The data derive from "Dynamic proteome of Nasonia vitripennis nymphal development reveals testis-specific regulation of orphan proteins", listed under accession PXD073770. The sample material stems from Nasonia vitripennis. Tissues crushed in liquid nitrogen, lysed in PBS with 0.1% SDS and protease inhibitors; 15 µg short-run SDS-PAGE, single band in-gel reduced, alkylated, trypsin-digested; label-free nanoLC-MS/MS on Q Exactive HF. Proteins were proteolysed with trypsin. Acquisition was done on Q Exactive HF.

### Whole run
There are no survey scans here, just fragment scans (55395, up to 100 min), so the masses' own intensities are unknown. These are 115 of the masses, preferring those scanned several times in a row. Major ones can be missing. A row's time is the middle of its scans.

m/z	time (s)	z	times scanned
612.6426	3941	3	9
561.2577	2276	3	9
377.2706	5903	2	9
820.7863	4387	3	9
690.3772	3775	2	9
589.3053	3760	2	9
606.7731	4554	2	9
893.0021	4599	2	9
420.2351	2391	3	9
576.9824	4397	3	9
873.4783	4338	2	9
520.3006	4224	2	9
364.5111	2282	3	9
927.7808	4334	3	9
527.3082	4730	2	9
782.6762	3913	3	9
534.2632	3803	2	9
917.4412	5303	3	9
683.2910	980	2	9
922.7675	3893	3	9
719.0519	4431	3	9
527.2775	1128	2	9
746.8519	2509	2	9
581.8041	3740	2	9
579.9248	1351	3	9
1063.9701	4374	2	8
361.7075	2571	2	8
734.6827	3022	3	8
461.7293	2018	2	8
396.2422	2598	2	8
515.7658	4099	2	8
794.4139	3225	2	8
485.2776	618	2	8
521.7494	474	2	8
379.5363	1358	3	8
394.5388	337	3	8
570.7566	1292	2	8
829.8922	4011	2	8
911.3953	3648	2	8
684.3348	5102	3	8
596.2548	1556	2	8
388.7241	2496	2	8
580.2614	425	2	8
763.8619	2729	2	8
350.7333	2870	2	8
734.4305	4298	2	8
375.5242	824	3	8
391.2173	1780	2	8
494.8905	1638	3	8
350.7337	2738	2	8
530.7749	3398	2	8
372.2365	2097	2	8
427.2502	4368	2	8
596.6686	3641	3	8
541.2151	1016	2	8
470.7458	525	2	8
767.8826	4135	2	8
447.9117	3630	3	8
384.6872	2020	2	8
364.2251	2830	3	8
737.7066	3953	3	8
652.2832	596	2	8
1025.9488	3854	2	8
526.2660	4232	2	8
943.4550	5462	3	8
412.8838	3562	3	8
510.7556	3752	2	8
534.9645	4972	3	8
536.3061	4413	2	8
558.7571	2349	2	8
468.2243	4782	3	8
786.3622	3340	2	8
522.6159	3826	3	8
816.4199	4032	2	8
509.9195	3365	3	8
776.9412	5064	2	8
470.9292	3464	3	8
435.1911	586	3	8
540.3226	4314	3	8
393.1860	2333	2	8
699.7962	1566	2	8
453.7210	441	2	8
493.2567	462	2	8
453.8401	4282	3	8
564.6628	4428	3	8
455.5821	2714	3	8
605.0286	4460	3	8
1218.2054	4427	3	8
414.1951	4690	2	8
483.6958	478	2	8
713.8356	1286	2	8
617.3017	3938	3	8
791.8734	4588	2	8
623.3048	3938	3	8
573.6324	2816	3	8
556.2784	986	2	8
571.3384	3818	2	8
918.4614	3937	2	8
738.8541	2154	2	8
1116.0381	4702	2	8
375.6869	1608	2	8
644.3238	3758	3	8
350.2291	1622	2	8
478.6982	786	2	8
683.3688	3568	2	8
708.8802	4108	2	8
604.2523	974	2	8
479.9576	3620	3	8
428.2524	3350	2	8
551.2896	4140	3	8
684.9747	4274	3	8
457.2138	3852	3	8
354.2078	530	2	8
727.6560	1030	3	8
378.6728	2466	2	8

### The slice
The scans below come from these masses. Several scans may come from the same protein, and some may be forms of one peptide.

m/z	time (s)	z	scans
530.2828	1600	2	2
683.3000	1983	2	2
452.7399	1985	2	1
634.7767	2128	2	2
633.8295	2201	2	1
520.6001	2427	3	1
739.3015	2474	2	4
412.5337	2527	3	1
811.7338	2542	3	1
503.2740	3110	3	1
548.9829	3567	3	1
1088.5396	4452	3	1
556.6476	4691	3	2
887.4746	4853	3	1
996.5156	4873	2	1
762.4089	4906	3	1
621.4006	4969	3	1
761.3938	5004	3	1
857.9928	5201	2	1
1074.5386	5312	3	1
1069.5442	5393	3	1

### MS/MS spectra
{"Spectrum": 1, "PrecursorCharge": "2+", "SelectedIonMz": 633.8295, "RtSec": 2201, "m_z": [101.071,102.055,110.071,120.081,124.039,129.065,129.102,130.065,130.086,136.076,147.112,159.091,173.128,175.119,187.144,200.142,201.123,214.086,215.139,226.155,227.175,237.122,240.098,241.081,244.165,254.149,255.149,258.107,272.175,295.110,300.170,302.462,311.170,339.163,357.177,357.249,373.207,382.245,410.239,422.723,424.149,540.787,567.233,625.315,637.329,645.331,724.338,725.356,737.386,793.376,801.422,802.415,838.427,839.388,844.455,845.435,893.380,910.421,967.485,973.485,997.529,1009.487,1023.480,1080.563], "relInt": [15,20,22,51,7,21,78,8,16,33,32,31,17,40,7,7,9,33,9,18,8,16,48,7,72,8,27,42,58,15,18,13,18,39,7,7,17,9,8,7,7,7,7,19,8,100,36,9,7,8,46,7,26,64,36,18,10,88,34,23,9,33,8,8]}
Rank 1: WLETHQDLPK - 99%
From: NEDD8-activating enzyme E1 regulatory subunit (100123828, A0A7M7IU89)
Explained peaks:
y1 +K	147.112
y2 +P	244.165
y3 +L	357.249
y6 +HQD	737.386
y8 +ET	967.485
y9 +L	1080.563
y9^2+	540.787
b2 +WL	300.170
b8	1023.480
y1-18	129.102
y1-17	130.086
y2-18	226.155
b7-17	893.380
a2	272.175
parent-17^2+	625.315
QDL internal	357.177
Q immonium	101.071
E immonium	102.055
H immonium	110.071
W immonium	159.091

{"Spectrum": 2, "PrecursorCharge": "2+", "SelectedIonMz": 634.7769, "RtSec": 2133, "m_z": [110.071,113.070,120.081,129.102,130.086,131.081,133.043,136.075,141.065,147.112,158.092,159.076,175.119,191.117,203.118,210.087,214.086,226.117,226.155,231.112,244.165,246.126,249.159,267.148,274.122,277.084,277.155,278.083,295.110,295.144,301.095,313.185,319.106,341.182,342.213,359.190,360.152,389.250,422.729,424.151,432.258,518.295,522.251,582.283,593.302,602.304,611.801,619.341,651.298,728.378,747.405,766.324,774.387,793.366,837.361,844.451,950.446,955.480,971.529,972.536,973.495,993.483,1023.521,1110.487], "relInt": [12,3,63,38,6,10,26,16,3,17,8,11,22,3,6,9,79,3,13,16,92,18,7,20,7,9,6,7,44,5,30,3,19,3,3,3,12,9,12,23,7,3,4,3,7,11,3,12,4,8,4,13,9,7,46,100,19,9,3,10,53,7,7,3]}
Rank 1: GTC[Carbamidomethyl]IADEYDPK - 99%
From: NEDD8-activating enzyme E1 regulatory subunit (100123828, A0A7M7IU89)
Explained peaks:
y1 +K	147.112
y2 +P	244.165
y3 +D	359.190
y4 +Y	522.251
y5 +E	651.298
y6 +D	766.324
y7 +A	837.361
y8 +I	950.446
b2 +GT	159.076
b3 +C[Carbamidomethyl]	319.106
y1-18	129.102
y1-17	130.086
y2-18	226.155
y3-18	341.182
b2-18	141.065
b3-18	301.095
a2	131.081
C(cam) immonium	133.043
Y immonium	136.075
Looks chimeric with: FM[Oxidation]EPQTETIR/2 at m/z 634.30, with y1 175.119, b2 295.110, y3 389.250, b3 424.151, y4 518.295, y5 619.341, y7 844.451, y8 973.495

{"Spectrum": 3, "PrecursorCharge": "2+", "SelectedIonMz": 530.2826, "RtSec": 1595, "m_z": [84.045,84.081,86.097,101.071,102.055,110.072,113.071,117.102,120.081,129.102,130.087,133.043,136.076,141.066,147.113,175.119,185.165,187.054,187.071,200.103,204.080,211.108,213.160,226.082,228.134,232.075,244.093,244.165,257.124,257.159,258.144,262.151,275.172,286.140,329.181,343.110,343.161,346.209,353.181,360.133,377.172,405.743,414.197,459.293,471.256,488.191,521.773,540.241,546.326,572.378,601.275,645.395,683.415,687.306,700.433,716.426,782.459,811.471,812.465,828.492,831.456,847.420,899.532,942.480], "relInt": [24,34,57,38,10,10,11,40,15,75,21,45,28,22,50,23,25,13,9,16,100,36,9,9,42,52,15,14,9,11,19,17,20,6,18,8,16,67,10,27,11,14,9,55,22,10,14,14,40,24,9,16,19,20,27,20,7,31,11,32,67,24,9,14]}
Rank 1: C[Carbamidomethyl]AQQLLAQK - 99%
From: Uncharacterized protein (A0A7M7Q3P4)
Explained peaks:
y1 +K	147.113
y2 +Q	275.172
y3 +A	346.209
y4 +L	459.293
y5 +L	572.378
y6 +Q	700.433
y7 +Q	828.492
y8 +A	899.532
b2 +C[Carbamidomethyl]A	232.075
b3 +Q	360.133
b4 +Q	488.191
b5 +L	601.275
y1-18	129.102
y1-17	130.087
y2-18	257.159
y2-17	258.144
y3-17	329.181
y6-17	683.415
y7-17	811.471
b3-17	343.110
a1	133.043
a2	204.080
parent-17^2+	521.773
AQ internal	200.103
QQ internal	257.124
Q-17 immonium	84.045
K-17 immonium	84.081
L/I immonium	86.097
Q immonium	101.071
Looks chimeric with: VQDAVSIQAK/2 at m/z 529.80, with b2 228.134, b3 343.161, b4 414.197, y5 546.326, y6 645.395, y7 716.426, y8 831.456

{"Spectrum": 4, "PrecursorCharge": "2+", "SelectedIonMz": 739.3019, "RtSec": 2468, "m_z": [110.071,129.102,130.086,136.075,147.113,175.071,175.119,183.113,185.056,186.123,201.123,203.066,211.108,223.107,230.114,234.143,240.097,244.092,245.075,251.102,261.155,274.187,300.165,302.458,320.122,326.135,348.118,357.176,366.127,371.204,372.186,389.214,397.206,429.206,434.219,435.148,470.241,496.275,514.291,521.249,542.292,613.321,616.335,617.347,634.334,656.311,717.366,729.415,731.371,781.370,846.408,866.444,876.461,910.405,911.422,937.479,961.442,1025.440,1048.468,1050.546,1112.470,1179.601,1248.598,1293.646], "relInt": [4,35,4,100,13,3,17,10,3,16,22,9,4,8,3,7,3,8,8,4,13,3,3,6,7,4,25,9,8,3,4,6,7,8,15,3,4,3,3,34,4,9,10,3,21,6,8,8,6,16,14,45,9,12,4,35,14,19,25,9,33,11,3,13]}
Rank 1: DSYSDEM[Oxidation]LSC[Carbamidomethyl]VR - 99%
From: Uncharacterized protein (A0A7M7Q3P4)
Explained peaks:
y1 +R	175.119
y2 +V	274.187
y3 +C[Carbamidomethyl]	434.219
y4 +S	521.249
y5 +L	634.334
y6 +M[Oxidation]	781.370
y7 +E	910.405
y8 +D	1025.440
y9 +S	1112.470
b2 +DS	203.066
b3 +Y	366.127
y6-64	717.366
y7-64	846.408
y8-64	961.442
y9-64	1048.468
b2-18	185.056
b3-18	348.118
b4-18	435.148
a2	175.071
LS-18 internal	183.113
LS internal	201.123
SY-28 internal	223.107
DE internal	245.075
SY internal	251.102
Y immonium	136.075
Looks chimeric with: GKNELAPIC[Carbamidomethyl]VYSK/2 at m/z 739.89, with y1 147.113, b2 186.123, y2 234.143, b3 300.165, y3 397.206, b4 429.206, y4 496.275, b5 542.292, y5 656.311, y7 866.444, y8 937.479, y10 1179.601, y11 1293.646

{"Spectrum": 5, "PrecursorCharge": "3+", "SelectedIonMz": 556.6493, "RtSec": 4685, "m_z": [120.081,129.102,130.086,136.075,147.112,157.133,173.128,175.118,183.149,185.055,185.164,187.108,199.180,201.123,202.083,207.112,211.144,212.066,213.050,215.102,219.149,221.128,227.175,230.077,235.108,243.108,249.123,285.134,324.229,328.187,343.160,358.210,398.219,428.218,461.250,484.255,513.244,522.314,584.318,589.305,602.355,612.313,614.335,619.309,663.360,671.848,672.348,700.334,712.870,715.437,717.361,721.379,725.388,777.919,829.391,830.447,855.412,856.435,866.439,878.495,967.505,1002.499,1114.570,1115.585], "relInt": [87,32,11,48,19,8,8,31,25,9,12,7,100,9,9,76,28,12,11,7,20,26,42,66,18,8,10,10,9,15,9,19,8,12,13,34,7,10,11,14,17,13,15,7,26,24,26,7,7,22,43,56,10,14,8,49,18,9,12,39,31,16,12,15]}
Rank 1: LLVDIFHLQQTQGR - 90%
From: Putative hydroxypyruvate isomerase (100117959, A0A7M7G975)
Explained peaks:
y1 +R	175.118
y4 +TQG	461.250
y5 +Q	589.305
y6 +Q	717.361
y7 +L	830.447
y8 +H	967.505
y8^2+	484.255
y9 +F	1114.570
y10^2+ +I	614.335
y11^2+ +D	671.848
y12^2+ +V	721.379
y13^2+ +L	777.919
b2 +LL	227.175
y6-17	700.334
y12-17^2+	712.870
a2	199.180
VD-28 internal	187.108
VD internal	215.102
FH internal	285.134
LVD internal	328.187
IFH internal	398.219
DIFH internal	513.244
F immonium	120.081
y11^2+ isotope	672.348

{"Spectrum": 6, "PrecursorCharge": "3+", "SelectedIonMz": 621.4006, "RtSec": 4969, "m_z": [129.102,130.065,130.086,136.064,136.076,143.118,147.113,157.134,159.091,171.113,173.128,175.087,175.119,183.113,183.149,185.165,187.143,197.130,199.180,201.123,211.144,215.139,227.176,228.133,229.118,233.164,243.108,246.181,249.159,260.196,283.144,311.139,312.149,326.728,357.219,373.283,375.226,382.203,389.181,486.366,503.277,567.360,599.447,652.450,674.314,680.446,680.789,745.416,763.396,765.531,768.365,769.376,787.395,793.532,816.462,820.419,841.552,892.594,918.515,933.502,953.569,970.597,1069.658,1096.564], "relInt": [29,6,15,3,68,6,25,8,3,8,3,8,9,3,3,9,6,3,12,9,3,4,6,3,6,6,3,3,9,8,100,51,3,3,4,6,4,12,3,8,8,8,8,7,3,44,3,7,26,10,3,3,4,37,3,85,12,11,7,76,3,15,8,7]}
Rank 1: ISRPLLIVENQLLLLK - 99%
From: a variant or close relative of DNA-directed RNA polymerase subunit beta (A0A7M7QEI8)
Explained peaks:
y1 +K	147.113
y2 +L	260.196
y3 +L	373.283
y3^2+	187.143
y4 +L	486.366
y5 +L	599.447
y7 +NQ	841.552
y8 +E	970.597
y9 +V	1069.658
b2 +IS	201.123
b3 +R	357.219
b5 +PL	567.360
b6 +L	680.446
b7 +I	793.532
b8 +V	892.594
y1-18	129.102
y1-17	130.086
y8-17	953.569
b2-18	183.113
a2	173.128
a6	652.450
a7	765.531

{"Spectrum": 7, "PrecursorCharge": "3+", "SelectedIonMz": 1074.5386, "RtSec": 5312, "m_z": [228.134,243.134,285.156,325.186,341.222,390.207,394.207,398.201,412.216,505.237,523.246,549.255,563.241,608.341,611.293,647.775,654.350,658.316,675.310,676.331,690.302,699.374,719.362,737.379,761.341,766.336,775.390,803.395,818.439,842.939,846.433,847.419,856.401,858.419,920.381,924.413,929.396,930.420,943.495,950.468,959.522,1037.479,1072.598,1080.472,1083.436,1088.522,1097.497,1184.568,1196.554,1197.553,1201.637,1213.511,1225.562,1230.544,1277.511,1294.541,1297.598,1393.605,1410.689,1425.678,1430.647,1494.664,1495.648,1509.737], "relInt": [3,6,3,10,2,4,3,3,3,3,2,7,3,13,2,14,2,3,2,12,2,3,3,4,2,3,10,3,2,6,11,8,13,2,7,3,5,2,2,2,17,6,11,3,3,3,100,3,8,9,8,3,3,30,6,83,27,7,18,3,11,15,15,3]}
Rank 1: FASEQIVALIEPINSITVPNYYM[Oxidation]NDFSK with an M+2 precursor - 85%; alternatively anything else - 15%
From: Putative hydroxypyruvate isomerase (100117959, A0A7M7G975)
Explained peaks:
y7	920.381
y8 +Y	1083.436
y10 +PN	1294.541
y10^2+	647.775
y11 +V	1393.605
y12 +T	1494.664
b5	563.241
b6 +I	676.331
b7 +V	775.390
b8 +A	846.433
b9 +L	959.522
b10 +I	1072.598
b11 +E	1201.637
y10-64	1230.544
y10-17	1277.511
y12-64	1430.647
b6-18	658.316
a8	818.439
PIN internal	325.186
PINS internal	412.216

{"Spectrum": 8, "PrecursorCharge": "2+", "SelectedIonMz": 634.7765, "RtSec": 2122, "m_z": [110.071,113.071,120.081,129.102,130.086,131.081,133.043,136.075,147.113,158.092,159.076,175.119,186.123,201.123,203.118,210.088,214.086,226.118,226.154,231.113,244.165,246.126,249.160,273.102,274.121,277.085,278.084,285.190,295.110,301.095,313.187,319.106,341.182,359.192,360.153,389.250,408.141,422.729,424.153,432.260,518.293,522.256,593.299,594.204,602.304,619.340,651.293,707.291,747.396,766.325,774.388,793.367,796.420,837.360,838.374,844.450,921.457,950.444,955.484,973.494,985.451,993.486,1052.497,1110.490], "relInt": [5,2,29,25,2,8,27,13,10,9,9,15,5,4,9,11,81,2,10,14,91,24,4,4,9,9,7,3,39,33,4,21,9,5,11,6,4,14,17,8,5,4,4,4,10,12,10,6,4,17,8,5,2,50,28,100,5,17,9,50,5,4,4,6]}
The same precursor as scan 2 and at about the same time. Shared peaks include that scan's y1, y2, y3, y4, y5, y6, y7 and y8.
Rank 1: GTC[Carbamidomethyl]IADEYDPK - 99%
From: NEDD8-activating enzyme E1 regulatory subunit (100123828, A0A7M7IU89)
Explained peaks:
y1 +K	147.113
y2 +P	244.165
y3 +D	359.192
y4 +Y	522.256
y5 +E	651.293
y6 +D	766.325
y7 +A	837.360
y8 +I	950.444
b2 +GT	159.076
b3 +C[Carbamidomethyl]	319.106
y1-18	129.102
y1-17	130.086
y2-18	226.154
y3-18	341.182
b3-18	301.095
a2	131.081
DEY internal	408.141
C(cam) immonium	133.043
Y immonium	136.075
Looks chimeric with: FM[Oxidation]EPQTETIR/2 at m/z 634.30, with y1 175.119, b2 295.110, y3 389.250, b3 424.153, y4 518.293, y5 619.340, y6 747.396, y7 844.450, y8 973.494

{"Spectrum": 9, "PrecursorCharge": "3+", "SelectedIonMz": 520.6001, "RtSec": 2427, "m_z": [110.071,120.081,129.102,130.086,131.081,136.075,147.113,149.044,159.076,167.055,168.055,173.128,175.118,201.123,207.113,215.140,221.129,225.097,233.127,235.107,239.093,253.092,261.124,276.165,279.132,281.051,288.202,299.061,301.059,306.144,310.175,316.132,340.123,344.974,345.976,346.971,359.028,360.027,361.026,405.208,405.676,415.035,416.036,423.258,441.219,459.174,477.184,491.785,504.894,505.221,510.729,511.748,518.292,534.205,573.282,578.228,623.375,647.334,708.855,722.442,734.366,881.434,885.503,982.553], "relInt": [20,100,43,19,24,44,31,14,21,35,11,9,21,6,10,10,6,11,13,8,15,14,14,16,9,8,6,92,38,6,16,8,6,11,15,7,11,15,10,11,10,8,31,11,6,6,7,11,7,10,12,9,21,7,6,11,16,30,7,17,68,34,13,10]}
Rank 1: DHSHTPYVTVLYK - 99%
From: NEDD8-activating enzyme E1 regulatory subunit (100123828, A0A7M7IU89)
Explained peaks:
y1 +K	147.113
y2 +Y	310.175
y3 +L	423.258
y5 +TV	623.375
y6 +V	722.442
y7 +Y	885.503
y8 +P	982.553
y8^2+	491.785
b2 +DH	253.092
b3 +S	340.123
b4 +H	477.184
b4^2+	239.093
b5 +T	578.228
y1-18	129.102
y1-17	130.086
b4-18	459.174
b9-18^2+	510.729
a2	225.097
H immonium	110.071
Y immonium	136.075

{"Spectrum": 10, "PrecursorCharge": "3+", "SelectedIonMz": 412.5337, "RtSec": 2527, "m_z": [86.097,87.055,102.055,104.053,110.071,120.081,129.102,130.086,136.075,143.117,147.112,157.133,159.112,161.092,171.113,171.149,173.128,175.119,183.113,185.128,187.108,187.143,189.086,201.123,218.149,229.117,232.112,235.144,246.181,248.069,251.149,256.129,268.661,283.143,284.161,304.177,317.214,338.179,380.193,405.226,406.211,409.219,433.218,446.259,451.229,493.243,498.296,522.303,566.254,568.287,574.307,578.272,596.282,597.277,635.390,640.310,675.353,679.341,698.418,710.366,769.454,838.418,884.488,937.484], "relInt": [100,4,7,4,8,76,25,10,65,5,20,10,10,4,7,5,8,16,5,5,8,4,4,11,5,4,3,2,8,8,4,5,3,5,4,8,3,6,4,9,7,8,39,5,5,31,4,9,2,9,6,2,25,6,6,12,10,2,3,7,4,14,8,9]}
Rank 1: RFEYFSC[Carbamidomethyl]VK - 99%
From: Uncharacterized protein (A0A7M7Q3P4)
Explained peaks:
y1 +K	147.112
y2 +V	246.181
y3 +C[Carbamidomethyl]	406.211
y4 +S	493.243
y5 +F	640.310
b2 +RF	304.177
b3 +E	433.218
b4 +Y	596.282
y1-18	129.102
y1-17	130.086
b4-18	578.272
a3	405.226
a4	568.287
SC[Carbamidomethyl] internal	248.069
E immonium	102.055
F immonium	120.081
Y immonium	136.075

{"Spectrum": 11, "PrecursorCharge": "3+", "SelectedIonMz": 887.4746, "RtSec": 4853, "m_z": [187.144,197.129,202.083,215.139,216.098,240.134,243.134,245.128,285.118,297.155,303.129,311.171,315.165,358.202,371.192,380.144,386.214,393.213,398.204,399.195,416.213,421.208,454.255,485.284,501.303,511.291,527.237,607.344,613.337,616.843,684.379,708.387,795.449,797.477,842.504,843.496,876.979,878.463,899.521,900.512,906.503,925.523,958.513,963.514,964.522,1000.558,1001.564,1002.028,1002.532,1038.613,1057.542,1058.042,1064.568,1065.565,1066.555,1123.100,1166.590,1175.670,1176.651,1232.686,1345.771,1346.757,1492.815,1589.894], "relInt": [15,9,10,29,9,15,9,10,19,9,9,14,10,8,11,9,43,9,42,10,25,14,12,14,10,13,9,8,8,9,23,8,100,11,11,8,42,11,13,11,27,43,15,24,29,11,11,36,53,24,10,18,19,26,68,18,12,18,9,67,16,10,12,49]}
Rank 1: ITNSIESYYPFIGHIQIAQVPNR - 90%
From: Putative hydroxypyruvate isomerase (100117959, A0A7M7G975)
Explained peaks:
y3 +PNR	386.214
y4 +V	485.284
y5 +Q	613.337
y6 +A	684.379
y8 +QI	925.523
y9 +I	1038.613
y10 +H	1175.670
y11 +G	1232.686
y11^2+	616.843
y12 +I	1345.771
y14 +PF	1589.894
y14^2+	795.449
y15^2+ +Y	876.979
y16^2+ +Y	958.513
y17^2+ +S	1002.028
y18^2+ +E	1066.555
y19^2+ +I	1123.100
b2 +IT	215.139
b4 +NS	416.213
y18-18^2+	1057.542
y18-17^2+	1058.042
b2-18	197.129
b3-18	311.171
b4-18	398.204
b5-18	511.291
a2	187.144
NS internal	202.083
TN internal	216.098
IE internal	243.134
PF internal	245.128
TNS-18 internal	285.118
NSI-18 internal	297.155
TNS internal	303.129
NSI internal	315.165
ESY internal	380.144
y17^2+ isotope	1002.532

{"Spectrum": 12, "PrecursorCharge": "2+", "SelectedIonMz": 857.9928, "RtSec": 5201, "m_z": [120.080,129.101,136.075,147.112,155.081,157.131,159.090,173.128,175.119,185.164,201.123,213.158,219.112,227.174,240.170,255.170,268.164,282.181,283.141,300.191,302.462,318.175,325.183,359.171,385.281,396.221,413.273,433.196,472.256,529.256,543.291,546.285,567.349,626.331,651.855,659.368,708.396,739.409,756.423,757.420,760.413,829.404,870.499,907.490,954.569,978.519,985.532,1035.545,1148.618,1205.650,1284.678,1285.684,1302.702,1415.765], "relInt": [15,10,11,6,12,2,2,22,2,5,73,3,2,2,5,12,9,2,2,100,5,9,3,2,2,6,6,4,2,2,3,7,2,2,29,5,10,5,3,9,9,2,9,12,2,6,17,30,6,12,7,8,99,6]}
Rank 1: SLVLPGIGAFTIIDGNK - 99%
From: NEDD8-activating enzyme E1 regulatory subunit (100123828, A0A7M7IU89)
Explained peaks:
y1 +K	147.112
y3 +GN	318.175
y4 +D	433.196
y5 +I	546.285
y6 +I	659.368
y7 +T	760.413
y8 +F	907.490
y9 +A	978.519
y10 +G	1035.545
y11 +I	1148.618
y12 +G	1205.650
y13 +P	1302.702
y13^2+	651.855
y14 +L	1415.765
y14^2+	708.396
b2 +SL	201.123
b3 +V	300.191
b4 +L	413.273
b6 +PG	567.349
y1-18	129.101
y5-17	529.256
y13-18	1284.678
y13-17	1285.684
b3-18	282.181
a2	173.128
a4	385.281
PG internal	155.081
LV-28 internal	185.164
LV internal	213.158
AF internal	219.112
II internal	227.174
LPG internal	268.164
PGIG internal	325.183
PGIGA internal	396.221
PGIGAF internal	543.291
F immonium	120.080

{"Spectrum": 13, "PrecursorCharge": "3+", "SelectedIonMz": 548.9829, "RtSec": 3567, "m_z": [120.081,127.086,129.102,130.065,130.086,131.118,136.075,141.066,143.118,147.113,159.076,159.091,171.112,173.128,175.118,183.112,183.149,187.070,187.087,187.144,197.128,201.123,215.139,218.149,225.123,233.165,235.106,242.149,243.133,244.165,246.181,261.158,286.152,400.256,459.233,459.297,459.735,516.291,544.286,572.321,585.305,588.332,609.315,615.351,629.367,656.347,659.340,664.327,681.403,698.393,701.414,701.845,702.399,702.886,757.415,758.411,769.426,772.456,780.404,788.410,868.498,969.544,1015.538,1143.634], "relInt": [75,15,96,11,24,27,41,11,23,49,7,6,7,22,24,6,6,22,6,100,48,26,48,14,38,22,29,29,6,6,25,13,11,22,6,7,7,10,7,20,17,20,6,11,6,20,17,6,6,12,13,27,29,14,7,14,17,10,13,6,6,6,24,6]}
Rank 1: LQFLKDQALELQAK - 99%
From: Uncharacterized protein (A0A7M7Q3P4)
Explained peaks:
y1 +K	147.113
y2 +A	218.149
y4 +LQ	459.297
y5 +E	588.332
y6 +L	701.414
y7 +A	772.456
y9 +DQ	1015.538
y10 +K	1143.634
y10^2+	572.321
y12^2+ +FL	702.399
b2 +LQ	242.149
y1-18	129.102
y1-17	130.086
y2-17	201.123
y13-18^2+	757.415
b2-17	225.123
F immonium	120.081

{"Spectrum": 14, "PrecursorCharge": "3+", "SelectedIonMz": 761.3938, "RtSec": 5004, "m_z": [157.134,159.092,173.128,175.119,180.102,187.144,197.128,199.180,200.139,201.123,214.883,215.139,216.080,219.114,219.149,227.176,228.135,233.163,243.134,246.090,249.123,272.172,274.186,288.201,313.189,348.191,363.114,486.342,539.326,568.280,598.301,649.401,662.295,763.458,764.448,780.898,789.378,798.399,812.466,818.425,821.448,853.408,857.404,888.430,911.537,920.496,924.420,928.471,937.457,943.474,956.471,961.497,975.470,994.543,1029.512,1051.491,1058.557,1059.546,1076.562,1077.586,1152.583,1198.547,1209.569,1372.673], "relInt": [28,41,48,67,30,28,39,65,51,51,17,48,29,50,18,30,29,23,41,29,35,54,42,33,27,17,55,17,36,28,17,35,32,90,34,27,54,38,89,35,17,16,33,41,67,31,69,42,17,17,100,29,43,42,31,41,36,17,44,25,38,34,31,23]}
Rank 1: IAQELENPESLM[Oxidation]VYYVVLR - 99%
From: NEDD8-activating enzyme E1 regulatory subunit (100123828, A0A7M7IU89)
Explained peaks:
y1 +R	175.119
y2 +L	288.201
y4 +VV	486.342
y5 +Y	649.401
y6 +Y	812.466
y7 +V	911.537
y8 +M[Oxidation]	1058.557
b3 +IAQ	313.189
b7	798.399
a2	157.134

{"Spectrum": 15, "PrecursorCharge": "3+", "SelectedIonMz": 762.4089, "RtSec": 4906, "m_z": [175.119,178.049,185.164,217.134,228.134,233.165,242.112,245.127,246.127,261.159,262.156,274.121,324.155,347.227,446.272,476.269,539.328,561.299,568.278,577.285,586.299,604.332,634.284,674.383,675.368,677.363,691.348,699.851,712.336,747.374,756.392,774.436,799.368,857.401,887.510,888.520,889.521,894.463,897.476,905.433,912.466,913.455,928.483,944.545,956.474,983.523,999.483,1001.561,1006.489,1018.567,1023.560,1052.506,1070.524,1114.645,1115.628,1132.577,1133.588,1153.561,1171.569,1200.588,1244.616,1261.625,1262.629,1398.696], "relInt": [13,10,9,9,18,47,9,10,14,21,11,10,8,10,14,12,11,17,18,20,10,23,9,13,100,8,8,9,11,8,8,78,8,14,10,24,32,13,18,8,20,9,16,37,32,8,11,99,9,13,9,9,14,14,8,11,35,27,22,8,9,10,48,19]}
Rank 1: FGGAELHSISATLGGLVAQETVK - 99%
From: NEDD8-activating enzyme E1 regulatory subunit (100123828, A0A7M7IU89)
Explained peaks:
y3 +TVK	347.227
y4 +E	476.269
y5 +Q	604.332
y6 +A	675.368
y7 +V	774.436
y8 +L	887.510
y9 +G	944.545
y10 +G	1001.561
y11 +L	1114.645
b7	712.336
b8 +S	799.368
b9 +I	912.466
b10 +S	999.483
b11 +A	1070.524
b12 +T	1171.569
b12^2+	586.299
b15 +LGG	1398.696
b15^2+	699.851
b16^2+ +L	756.392
b11-18	1052.506
b12-18	1153.561
b12-18^2+	577.285
LGG internal	228.134
Looks chimeric with: LFEDEITLDALSR/2 at m/z 761.39, with y1 175.119, b2 261.159, y4 446.272, y5 561.299, y6 674.383, y10 1132.577, y11 1261.625

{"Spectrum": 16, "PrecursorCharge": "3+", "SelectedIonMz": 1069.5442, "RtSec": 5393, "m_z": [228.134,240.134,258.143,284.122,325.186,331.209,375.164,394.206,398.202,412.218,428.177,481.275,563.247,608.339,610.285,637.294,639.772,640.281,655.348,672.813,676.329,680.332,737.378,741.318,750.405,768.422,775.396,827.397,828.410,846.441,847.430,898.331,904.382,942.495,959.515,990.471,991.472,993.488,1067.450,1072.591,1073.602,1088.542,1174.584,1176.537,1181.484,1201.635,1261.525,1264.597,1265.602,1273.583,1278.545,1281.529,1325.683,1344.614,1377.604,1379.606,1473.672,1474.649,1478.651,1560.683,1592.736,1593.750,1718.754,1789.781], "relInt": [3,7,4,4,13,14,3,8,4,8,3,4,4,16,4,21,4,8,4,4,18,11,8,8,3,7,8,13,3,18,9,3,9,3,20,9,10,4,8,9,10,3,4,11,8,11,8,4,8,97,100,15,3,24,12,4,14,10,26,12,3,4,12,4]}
Rank 1: FASEQIVALIEPINSITVPNYYMNDFSK with an M+3 precursor - 95%
From: Putative hydroxypyruvate isomerase (100117959, A0A7M7G975)
Explained peaks:
y5	610.285
y6 +M	741.318
y7 +Y	904.382
y8 +Y	1067.450
y9 +N	1181.484
y10 +P	1278.545
y10^2+	639.772
y11 +V	1377.604
y12 +T	1478.651
b5	563.247
b6 +I	676.329
b7 +V	775.396
b8 +A	846.441
b9 +L	959.515
b10 +I	1072.591
b11 +E	1201.635
y10-17	1261.525
b8-18	828.410
b9-17	942.495
PIN internal	325.186
PNY internal	375.164
PINS internal	412.218
b10 isotope	1073.602

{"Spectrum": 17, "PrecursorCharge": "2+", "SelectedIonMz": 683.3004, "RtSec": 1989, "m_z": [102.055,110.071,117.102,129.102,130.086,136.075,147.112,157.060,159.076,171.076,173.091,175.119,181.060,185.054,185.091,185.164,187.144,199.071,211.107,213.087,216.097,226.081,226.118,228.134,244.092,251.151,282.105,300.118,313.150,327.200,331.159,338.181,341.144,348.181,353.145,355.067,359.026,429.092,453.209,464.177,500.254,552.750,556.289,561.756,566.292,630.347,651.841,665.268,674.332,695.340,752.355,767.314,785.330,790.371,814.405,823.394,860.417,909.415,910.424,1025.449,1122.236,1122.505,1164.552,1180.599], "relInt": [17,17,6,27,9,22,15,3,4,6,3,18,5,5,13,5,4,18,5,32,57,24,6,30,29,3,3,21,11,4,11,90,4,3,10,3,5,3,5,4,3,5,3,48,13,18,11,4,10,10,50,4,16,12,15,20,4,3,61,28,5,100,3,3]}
Rank 1: NEPDSAGEIDYR - 99%
From: Putative hydroxypyruvate isomerase (100117959, A0A7M7G975)
Explained peaks:
y1 +R	175.119
y2 +Y	338.181
y3 +D	453.209
y4 +I	566.292
y5 +E	695.340
y6 +G	752.355
y7 +A	823.394
y8 +S	910.424
y9 +D	1025.449
y10 +P	1122.505
y10^2+	561.756
b2 +NE	244.092
b3 +P	341.144
y10-18^2+	552.750
b2-18	226.081
a2	216.097
a3	313.150
SA internal	159.076
PD-28 internal	185.091
PD internal	213.087
PDS internal	300.118
E immonium	102.055
Y immonium	136.075

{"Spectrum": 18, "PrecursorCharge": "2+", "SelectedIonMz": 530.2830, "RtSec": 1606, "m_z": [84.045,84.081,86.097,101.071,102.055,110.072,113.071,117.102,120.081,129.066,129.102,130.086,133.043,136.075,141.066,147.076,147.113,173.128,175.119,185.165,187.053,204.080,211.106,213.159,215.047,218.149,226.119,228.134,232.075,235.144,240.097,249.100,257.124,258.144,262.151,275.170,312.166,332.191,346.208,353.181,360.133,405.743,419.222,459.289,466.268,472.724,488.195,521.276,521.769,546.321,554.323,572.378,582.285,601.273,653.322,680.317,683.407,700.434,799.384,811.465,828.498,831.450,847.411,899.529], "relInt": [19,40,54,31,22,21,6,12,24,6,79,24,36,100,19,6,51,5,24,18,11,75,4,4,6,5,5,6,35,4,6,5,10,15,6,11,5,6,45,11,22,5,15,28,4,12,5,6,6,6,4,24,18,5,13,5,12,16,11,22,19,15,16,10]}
The same precursor as scan 3 and at about the same time. Recurring here: scan 3's y1, y2, y3, y4, y5, y6, y7 and y8.
Rank 1: C[Carbamidomethyl]AQQLLAQK - 99%
From: Uncharacterized protein (A0A7M7Q3P4)
Explained peaks:
y1 +K	147.113
y2 +Q	275.170
y3 +A	346.208
y4 +L	459.289
y5 +L	572.378
y6 +Q	700.434
y7 +Q	828.498
y8 +A	899.529
b2 +C[Carbamidomethyl]A	232.075
b3 +Q	360.133
b4 +Q	488.195
b5 +L	601.273
y1-18	129.102
y1-17	130.086
y2-17	258.144
y6-17	683.407
y7-17	811.465
a1	133.043
a2	204.080
parent-18^2+	521.276
parent-17^2+	521.769
QQ internal	257.124
Q-17 immonium	84.045
K-17 immonium	84.081
L/I immonium	86.097
Q immonium	101.071
Looks chimeric with: YDKIC[Carbamidomethyl]EEAYSNAK/3 at m/z 530.91, with y2 218.149, y3 332.191, y4 419.222, y5 582.285, y6 653.322

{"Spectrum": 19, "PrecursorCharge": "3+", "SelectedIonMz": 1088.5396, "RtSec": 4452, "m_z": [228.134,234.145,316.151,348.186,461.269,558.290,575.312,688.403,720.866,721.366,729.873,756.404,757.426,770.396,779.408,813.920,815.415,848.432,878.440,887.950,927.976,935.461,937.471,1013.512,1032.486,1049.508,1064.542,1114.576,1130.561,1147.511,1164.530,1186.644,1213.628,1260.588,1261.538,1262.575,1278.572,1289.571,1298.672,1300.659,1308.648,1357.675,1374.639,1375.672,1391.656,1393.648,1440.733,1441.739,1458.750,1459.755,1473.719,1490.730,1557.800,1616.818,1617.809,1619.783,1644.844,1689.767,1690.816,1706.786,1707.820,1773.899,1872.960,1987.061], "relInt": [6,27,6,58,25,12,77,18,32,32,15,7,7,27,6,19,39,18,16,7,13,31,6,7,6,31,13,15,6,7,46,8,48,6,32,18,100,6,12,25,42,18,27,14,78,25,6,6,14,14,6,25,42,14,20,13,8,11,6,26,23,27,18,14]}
Rank 1: AVNTC[Carbamidomethyl]IRPTTVSGTVSEVLNDNSC[Carbamidomethyl]INLNSK - 99%
From: NEDD8-activating enzyme E1 regulatory subunit (100123828, A0A7M7IU89)
Explained peaks:
y2 +SK	234.145
y3 +N	348.186
y4 +L	461.269
y5 +N	575.312
y6 +I	688.403
y7 +C[Carbamidomethyl]	848.432
y8 +S	935.461
y9 +N	1049.508
y10 +D	1164.530
y11 +N	1278.572
y12 +L	1391.656
y13 +V	1490.730
y14 +E	1619.783
y15 +S	1706.786
b7	815.415
b9 +PT	1013.512
b10 +T	1114.576
b11 +V	1213.628
b12 +S	1300.659
b13 +G	1357.675
b14 +T	1458.750
b14^2+	729.873
b15 +V	1557.800
b15^2+	779.408
b16 +S	1644.844
b17 +E	1773.899
b18 +V	1872.960
y5-17	558.290
y9-17	1032.486
y10-17	1147.511
y11-18	1260.588
y11-17	1261.538
y12-17	1374.639
y13-17	1473.719
y15-17	1689.767
b14-18	1440.733
b14-17	1441.739
b14-18^2+	720.866
b14-17^2+	721.366
b15-18^2+	770.396
b16-18^2+	813.920
b17-18^2+	878.440
b18-18^2+	927.976
b26-17^2+	1393.648
LN internal	228.134
VSE internal	316.151
b14 isotope	1459.755

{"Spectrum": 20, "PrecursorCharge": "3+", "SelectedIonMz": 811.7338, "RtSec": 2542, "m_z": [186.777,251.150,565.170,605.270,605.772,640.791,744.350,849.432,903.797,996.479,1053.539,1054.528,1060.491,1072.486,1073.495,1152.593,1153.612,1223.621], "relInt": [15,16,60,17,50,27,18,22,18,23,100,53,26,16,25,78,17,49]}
Rank 1: none found

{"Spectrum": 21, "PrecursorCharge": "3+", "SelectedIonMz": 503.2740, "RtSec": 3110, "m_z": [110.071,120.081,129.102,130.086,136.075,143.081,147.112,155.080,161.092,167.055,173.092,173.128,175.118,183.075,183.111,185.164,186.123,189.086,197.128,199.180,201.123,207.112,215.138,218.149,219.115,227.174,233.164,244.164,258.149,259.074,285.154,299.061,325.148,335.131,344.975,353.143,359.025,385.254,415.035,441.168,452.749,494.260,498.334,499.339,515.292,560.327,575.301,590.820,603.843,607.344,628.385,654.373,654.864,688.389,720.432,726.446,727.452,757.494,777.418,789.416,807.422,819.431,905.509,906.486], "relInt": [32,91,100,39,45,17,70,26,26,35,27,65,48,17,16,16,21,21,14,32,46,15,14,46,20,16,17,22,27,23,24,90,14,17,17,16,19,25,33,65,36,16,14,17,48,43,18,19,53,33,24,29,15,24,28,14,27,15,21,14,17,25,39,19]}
Rank 1: EATSILDRYQLAK - 90%
From: Putative hydroxypyruvate isomerase (100117959, A0A7M7G975)
Explained peaks:
y1 +K	147.112
y2 +A	218.149
y9^2+	560.327
y10^2+ +S	603.843
y11^2+ +T	654.373
y1-18	129.102
y1-17	130.086
y2-17	201.123
b2-18	183.075
a2	173.092
Y immonium	136.075
Looks chimeric with: VGQILFEAK/2 at m/z 502.79, with b3 285.154, y4 494.260, y5 607.344, y8 905.509

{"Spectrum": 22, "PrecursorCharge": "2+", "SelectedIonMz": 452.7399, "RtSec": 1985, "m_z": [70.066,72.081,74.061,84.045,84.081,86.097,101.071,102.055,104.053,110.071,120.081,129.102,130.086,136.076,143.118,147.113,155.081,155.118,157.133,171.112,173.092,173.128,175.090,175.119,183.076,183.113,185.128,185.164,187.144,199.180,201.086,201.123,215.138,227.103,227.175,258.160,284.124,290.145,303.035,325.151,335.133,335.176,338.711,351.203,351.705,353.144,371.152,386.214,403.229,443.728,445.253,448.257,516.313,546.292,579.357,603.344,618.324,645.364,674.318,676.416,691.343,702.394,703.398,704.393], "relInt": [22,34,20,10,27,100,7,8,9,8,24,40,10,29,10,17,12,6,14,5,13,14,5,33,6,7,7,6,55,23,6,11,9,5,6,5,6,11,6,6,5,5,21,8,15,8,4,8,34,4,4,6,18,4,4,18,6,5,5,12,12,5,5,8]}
Rank 1: EATSILDR - 99%
From: Putative hydroxypyruvate isomerase (100117959, A0A7M7G975)
Explained peaks:
y1 +R	175.119
y2 +D	290.145
y3 +L	403.229
y4 +I	516.313
y5 +S	603.344
y6 +T	704.393
b2 +EA	201.086
b2-18	183.076
b3-18	284.124
b4-18	371.152
a1	102.055
a2	173.092
T immonium	74.061
E-18 immonium	84.045
L/I immonium	86.097

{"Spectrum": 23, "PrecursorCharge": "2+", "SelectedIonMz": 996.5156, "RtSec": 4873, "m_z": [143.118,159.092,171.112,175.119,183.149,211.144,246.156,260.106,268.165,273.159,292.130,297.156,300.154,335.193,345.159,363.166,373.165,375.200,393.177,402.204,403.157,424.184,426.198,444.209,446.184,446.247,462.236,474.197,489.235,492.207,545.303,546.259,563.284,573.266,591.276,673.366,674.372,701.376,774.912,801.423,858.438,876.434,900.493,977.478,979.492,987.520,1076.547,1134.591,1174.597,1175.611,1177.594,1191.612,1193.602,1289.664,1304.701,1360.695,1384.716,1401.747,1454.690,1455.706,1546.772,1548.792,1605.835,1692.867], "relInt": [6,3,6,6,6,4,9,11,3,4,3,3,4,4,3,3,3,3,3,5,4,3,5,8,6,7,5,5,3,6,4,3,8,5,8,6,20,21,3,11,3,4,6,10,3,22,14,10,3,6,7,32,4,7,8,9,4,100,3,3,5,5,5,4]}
Rank 1: AVESGFPLGFSVQQVAEAR - 99%
From: Putative hydroxypyruvate isomerase (100117959, A0A7M7G975)
Explained peaks:
y1 +R	175.119
y2 +A	246.156
y3 +E	375.200
y5 +VA	545.303
y6 +Q	673.366
y8 +VQ	900.493
y9 +S	987.520
y10 +F	1134.591
y12 +LG	1304.701
y13 +P	1401.747
y13^2+	701.376
y14^2+ +F	774.912
y15 +G	1605.835
y16 +S	1692.867
b2 +AV	171.112
b3 +E	300.154
b5 +SG	444.209
b6 +F	591.276
b8 +PL	801.423
b9 +G	858.438
b12 +FSV	1191.612
b15 +QQV	1546.772
y11-17	1174.597
y13-17	1384.716
b5-18	426.198
b6-18	573.266
a2	143.118
a6	563.284
PL-28 internal	183.149
PL internal	211.144
PLG internal	268.165
SGF internal	292.130
FSVQ internal	462.236

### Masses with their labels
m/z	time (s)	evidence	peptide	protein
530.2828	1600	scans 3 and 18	C[Carbamidomethyl]AQQLLAQK	Uncharacterized protein (A0A7M7Q3P4)
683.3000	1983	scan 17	NEPDSAGEIDYR	Putative hydroxypyruvate isomerase (A0A7M7G975)
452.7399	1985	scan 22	EATSILDR	Putative hydroxypyruvate isomerase (A0A7M7G975)
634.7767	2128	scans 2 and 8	GTC[Carbamidomethyl]IADEYDPK	NEDD8-activating enzyme E1 regulatory subunit (A0A7M7IU89)
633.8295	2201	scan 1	WLETHQDLPK	NEDD8-activating enzyme E1 regulatory subunit (A0A7M7IU89)
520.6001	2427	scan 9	DHSHTPYVTVLYK	NEDD8-activating enzyme E1 regulatory subunit (A0A7M7IU89)
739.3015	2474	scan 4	DSYSDEM[Oxidation]LSC[Carbamidomethyl]VR	Uncharacterized protein (A0A7M7Q3P4)
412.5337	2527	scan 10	RFEYFSC[Carbamidomethyl]VK	Uncharacterized protein (A0A7M7Q3P4)
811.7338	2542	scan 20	unassigned	-
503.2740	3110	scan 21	EATSILDRYQLAK	Putative hydroxypyruvate isomerase (A0A7M7G975)
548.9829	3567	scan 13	LQFLKDQALELQAK	Uncharacterized protein (A0A7M7Q3P4)
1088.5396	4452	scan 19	AVNTC[Carbamidomethyl]IRPTTVSGTVSEVLNDNSC[Carbamidomethyl]INLNSK	NEDD8-activating enzyme E1 regulatory subunit (A0A7M7IU89)
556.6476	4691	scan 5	LLVDIFHLQQTQGR	Putative hydroxypyruvate isomerase (A0A7M7G975)
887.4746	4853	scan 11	ITNSIESYYPFIGHIQIAQVPNR	Putative hydroxypyruvate isomerase (A0A7M7G975)
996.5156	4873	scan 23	AVESGFPLGFSVQQVAEAR	Putative hydroxypyruvate isomerase (A0A7M7G975)
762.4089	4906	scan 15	FGGAELHSISATLGGLVAQETVK	NEDD8-activating enzyme E1 regulatory subunit (A0A7M7IU89)
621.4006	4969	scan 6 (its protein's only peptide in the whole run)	ISRPLLIVENQLLLLK	a variant or close relative of DNA-directed RNA polymerase subunit beta (A0A7M7QEI8) (rests on one peptide)
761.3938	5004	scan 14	IAQELENPESLM[Oxidation]VYYVVLR	NEDD8-activating enzyme E1 regulatory subunit (A0A7M7IU89)
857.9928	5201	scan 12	SLVLPGIGAFTIIDGNK	NEDD8-activating enzyme E1 regulatory subunit (A0A7M7IU89)
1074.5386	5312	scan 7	FASEQIVALIEPINSITVPNYYM[Oxidation]NDFSK with an M+2 precursor	Putative hydroxypyruvate isomerase (A0A7M7G975)
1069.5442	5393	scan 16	FASEQIVALIEPINSITVPNYYMNDFSK with an M+3 precursor	Putative hydroxypyruvate isomerase (A0A7M7G975)

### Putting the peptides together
- Scans 1, 2, 8, 9, 12, 14, 15 and 19: 7 peptides of NEDD8-activating enzyme E1 regulatory subunit (100123828, A0A7M7IU89). These scans cover residues 53-69, 213-225, 230-239, 275-304, 399-409, 416-434 and 489-511 of its 538 residues.
- Scans 3, 4, 10, 13 and 18: 4 peptides of Uncharacterized protein (A0A7M7Q3P4). These scans cover residues 324-337, 405-413 and 550-570 of its 2013 residues.
- Scans 5, 7, 11, 16, 17, 21, 22 and 23: 7 peptides of Putative hydroxypyruvate isomerase (100117959, A0A7M7G975). These scans cover residues 16-28, 34-52, 134-161 and 176-224 of its 264 residues.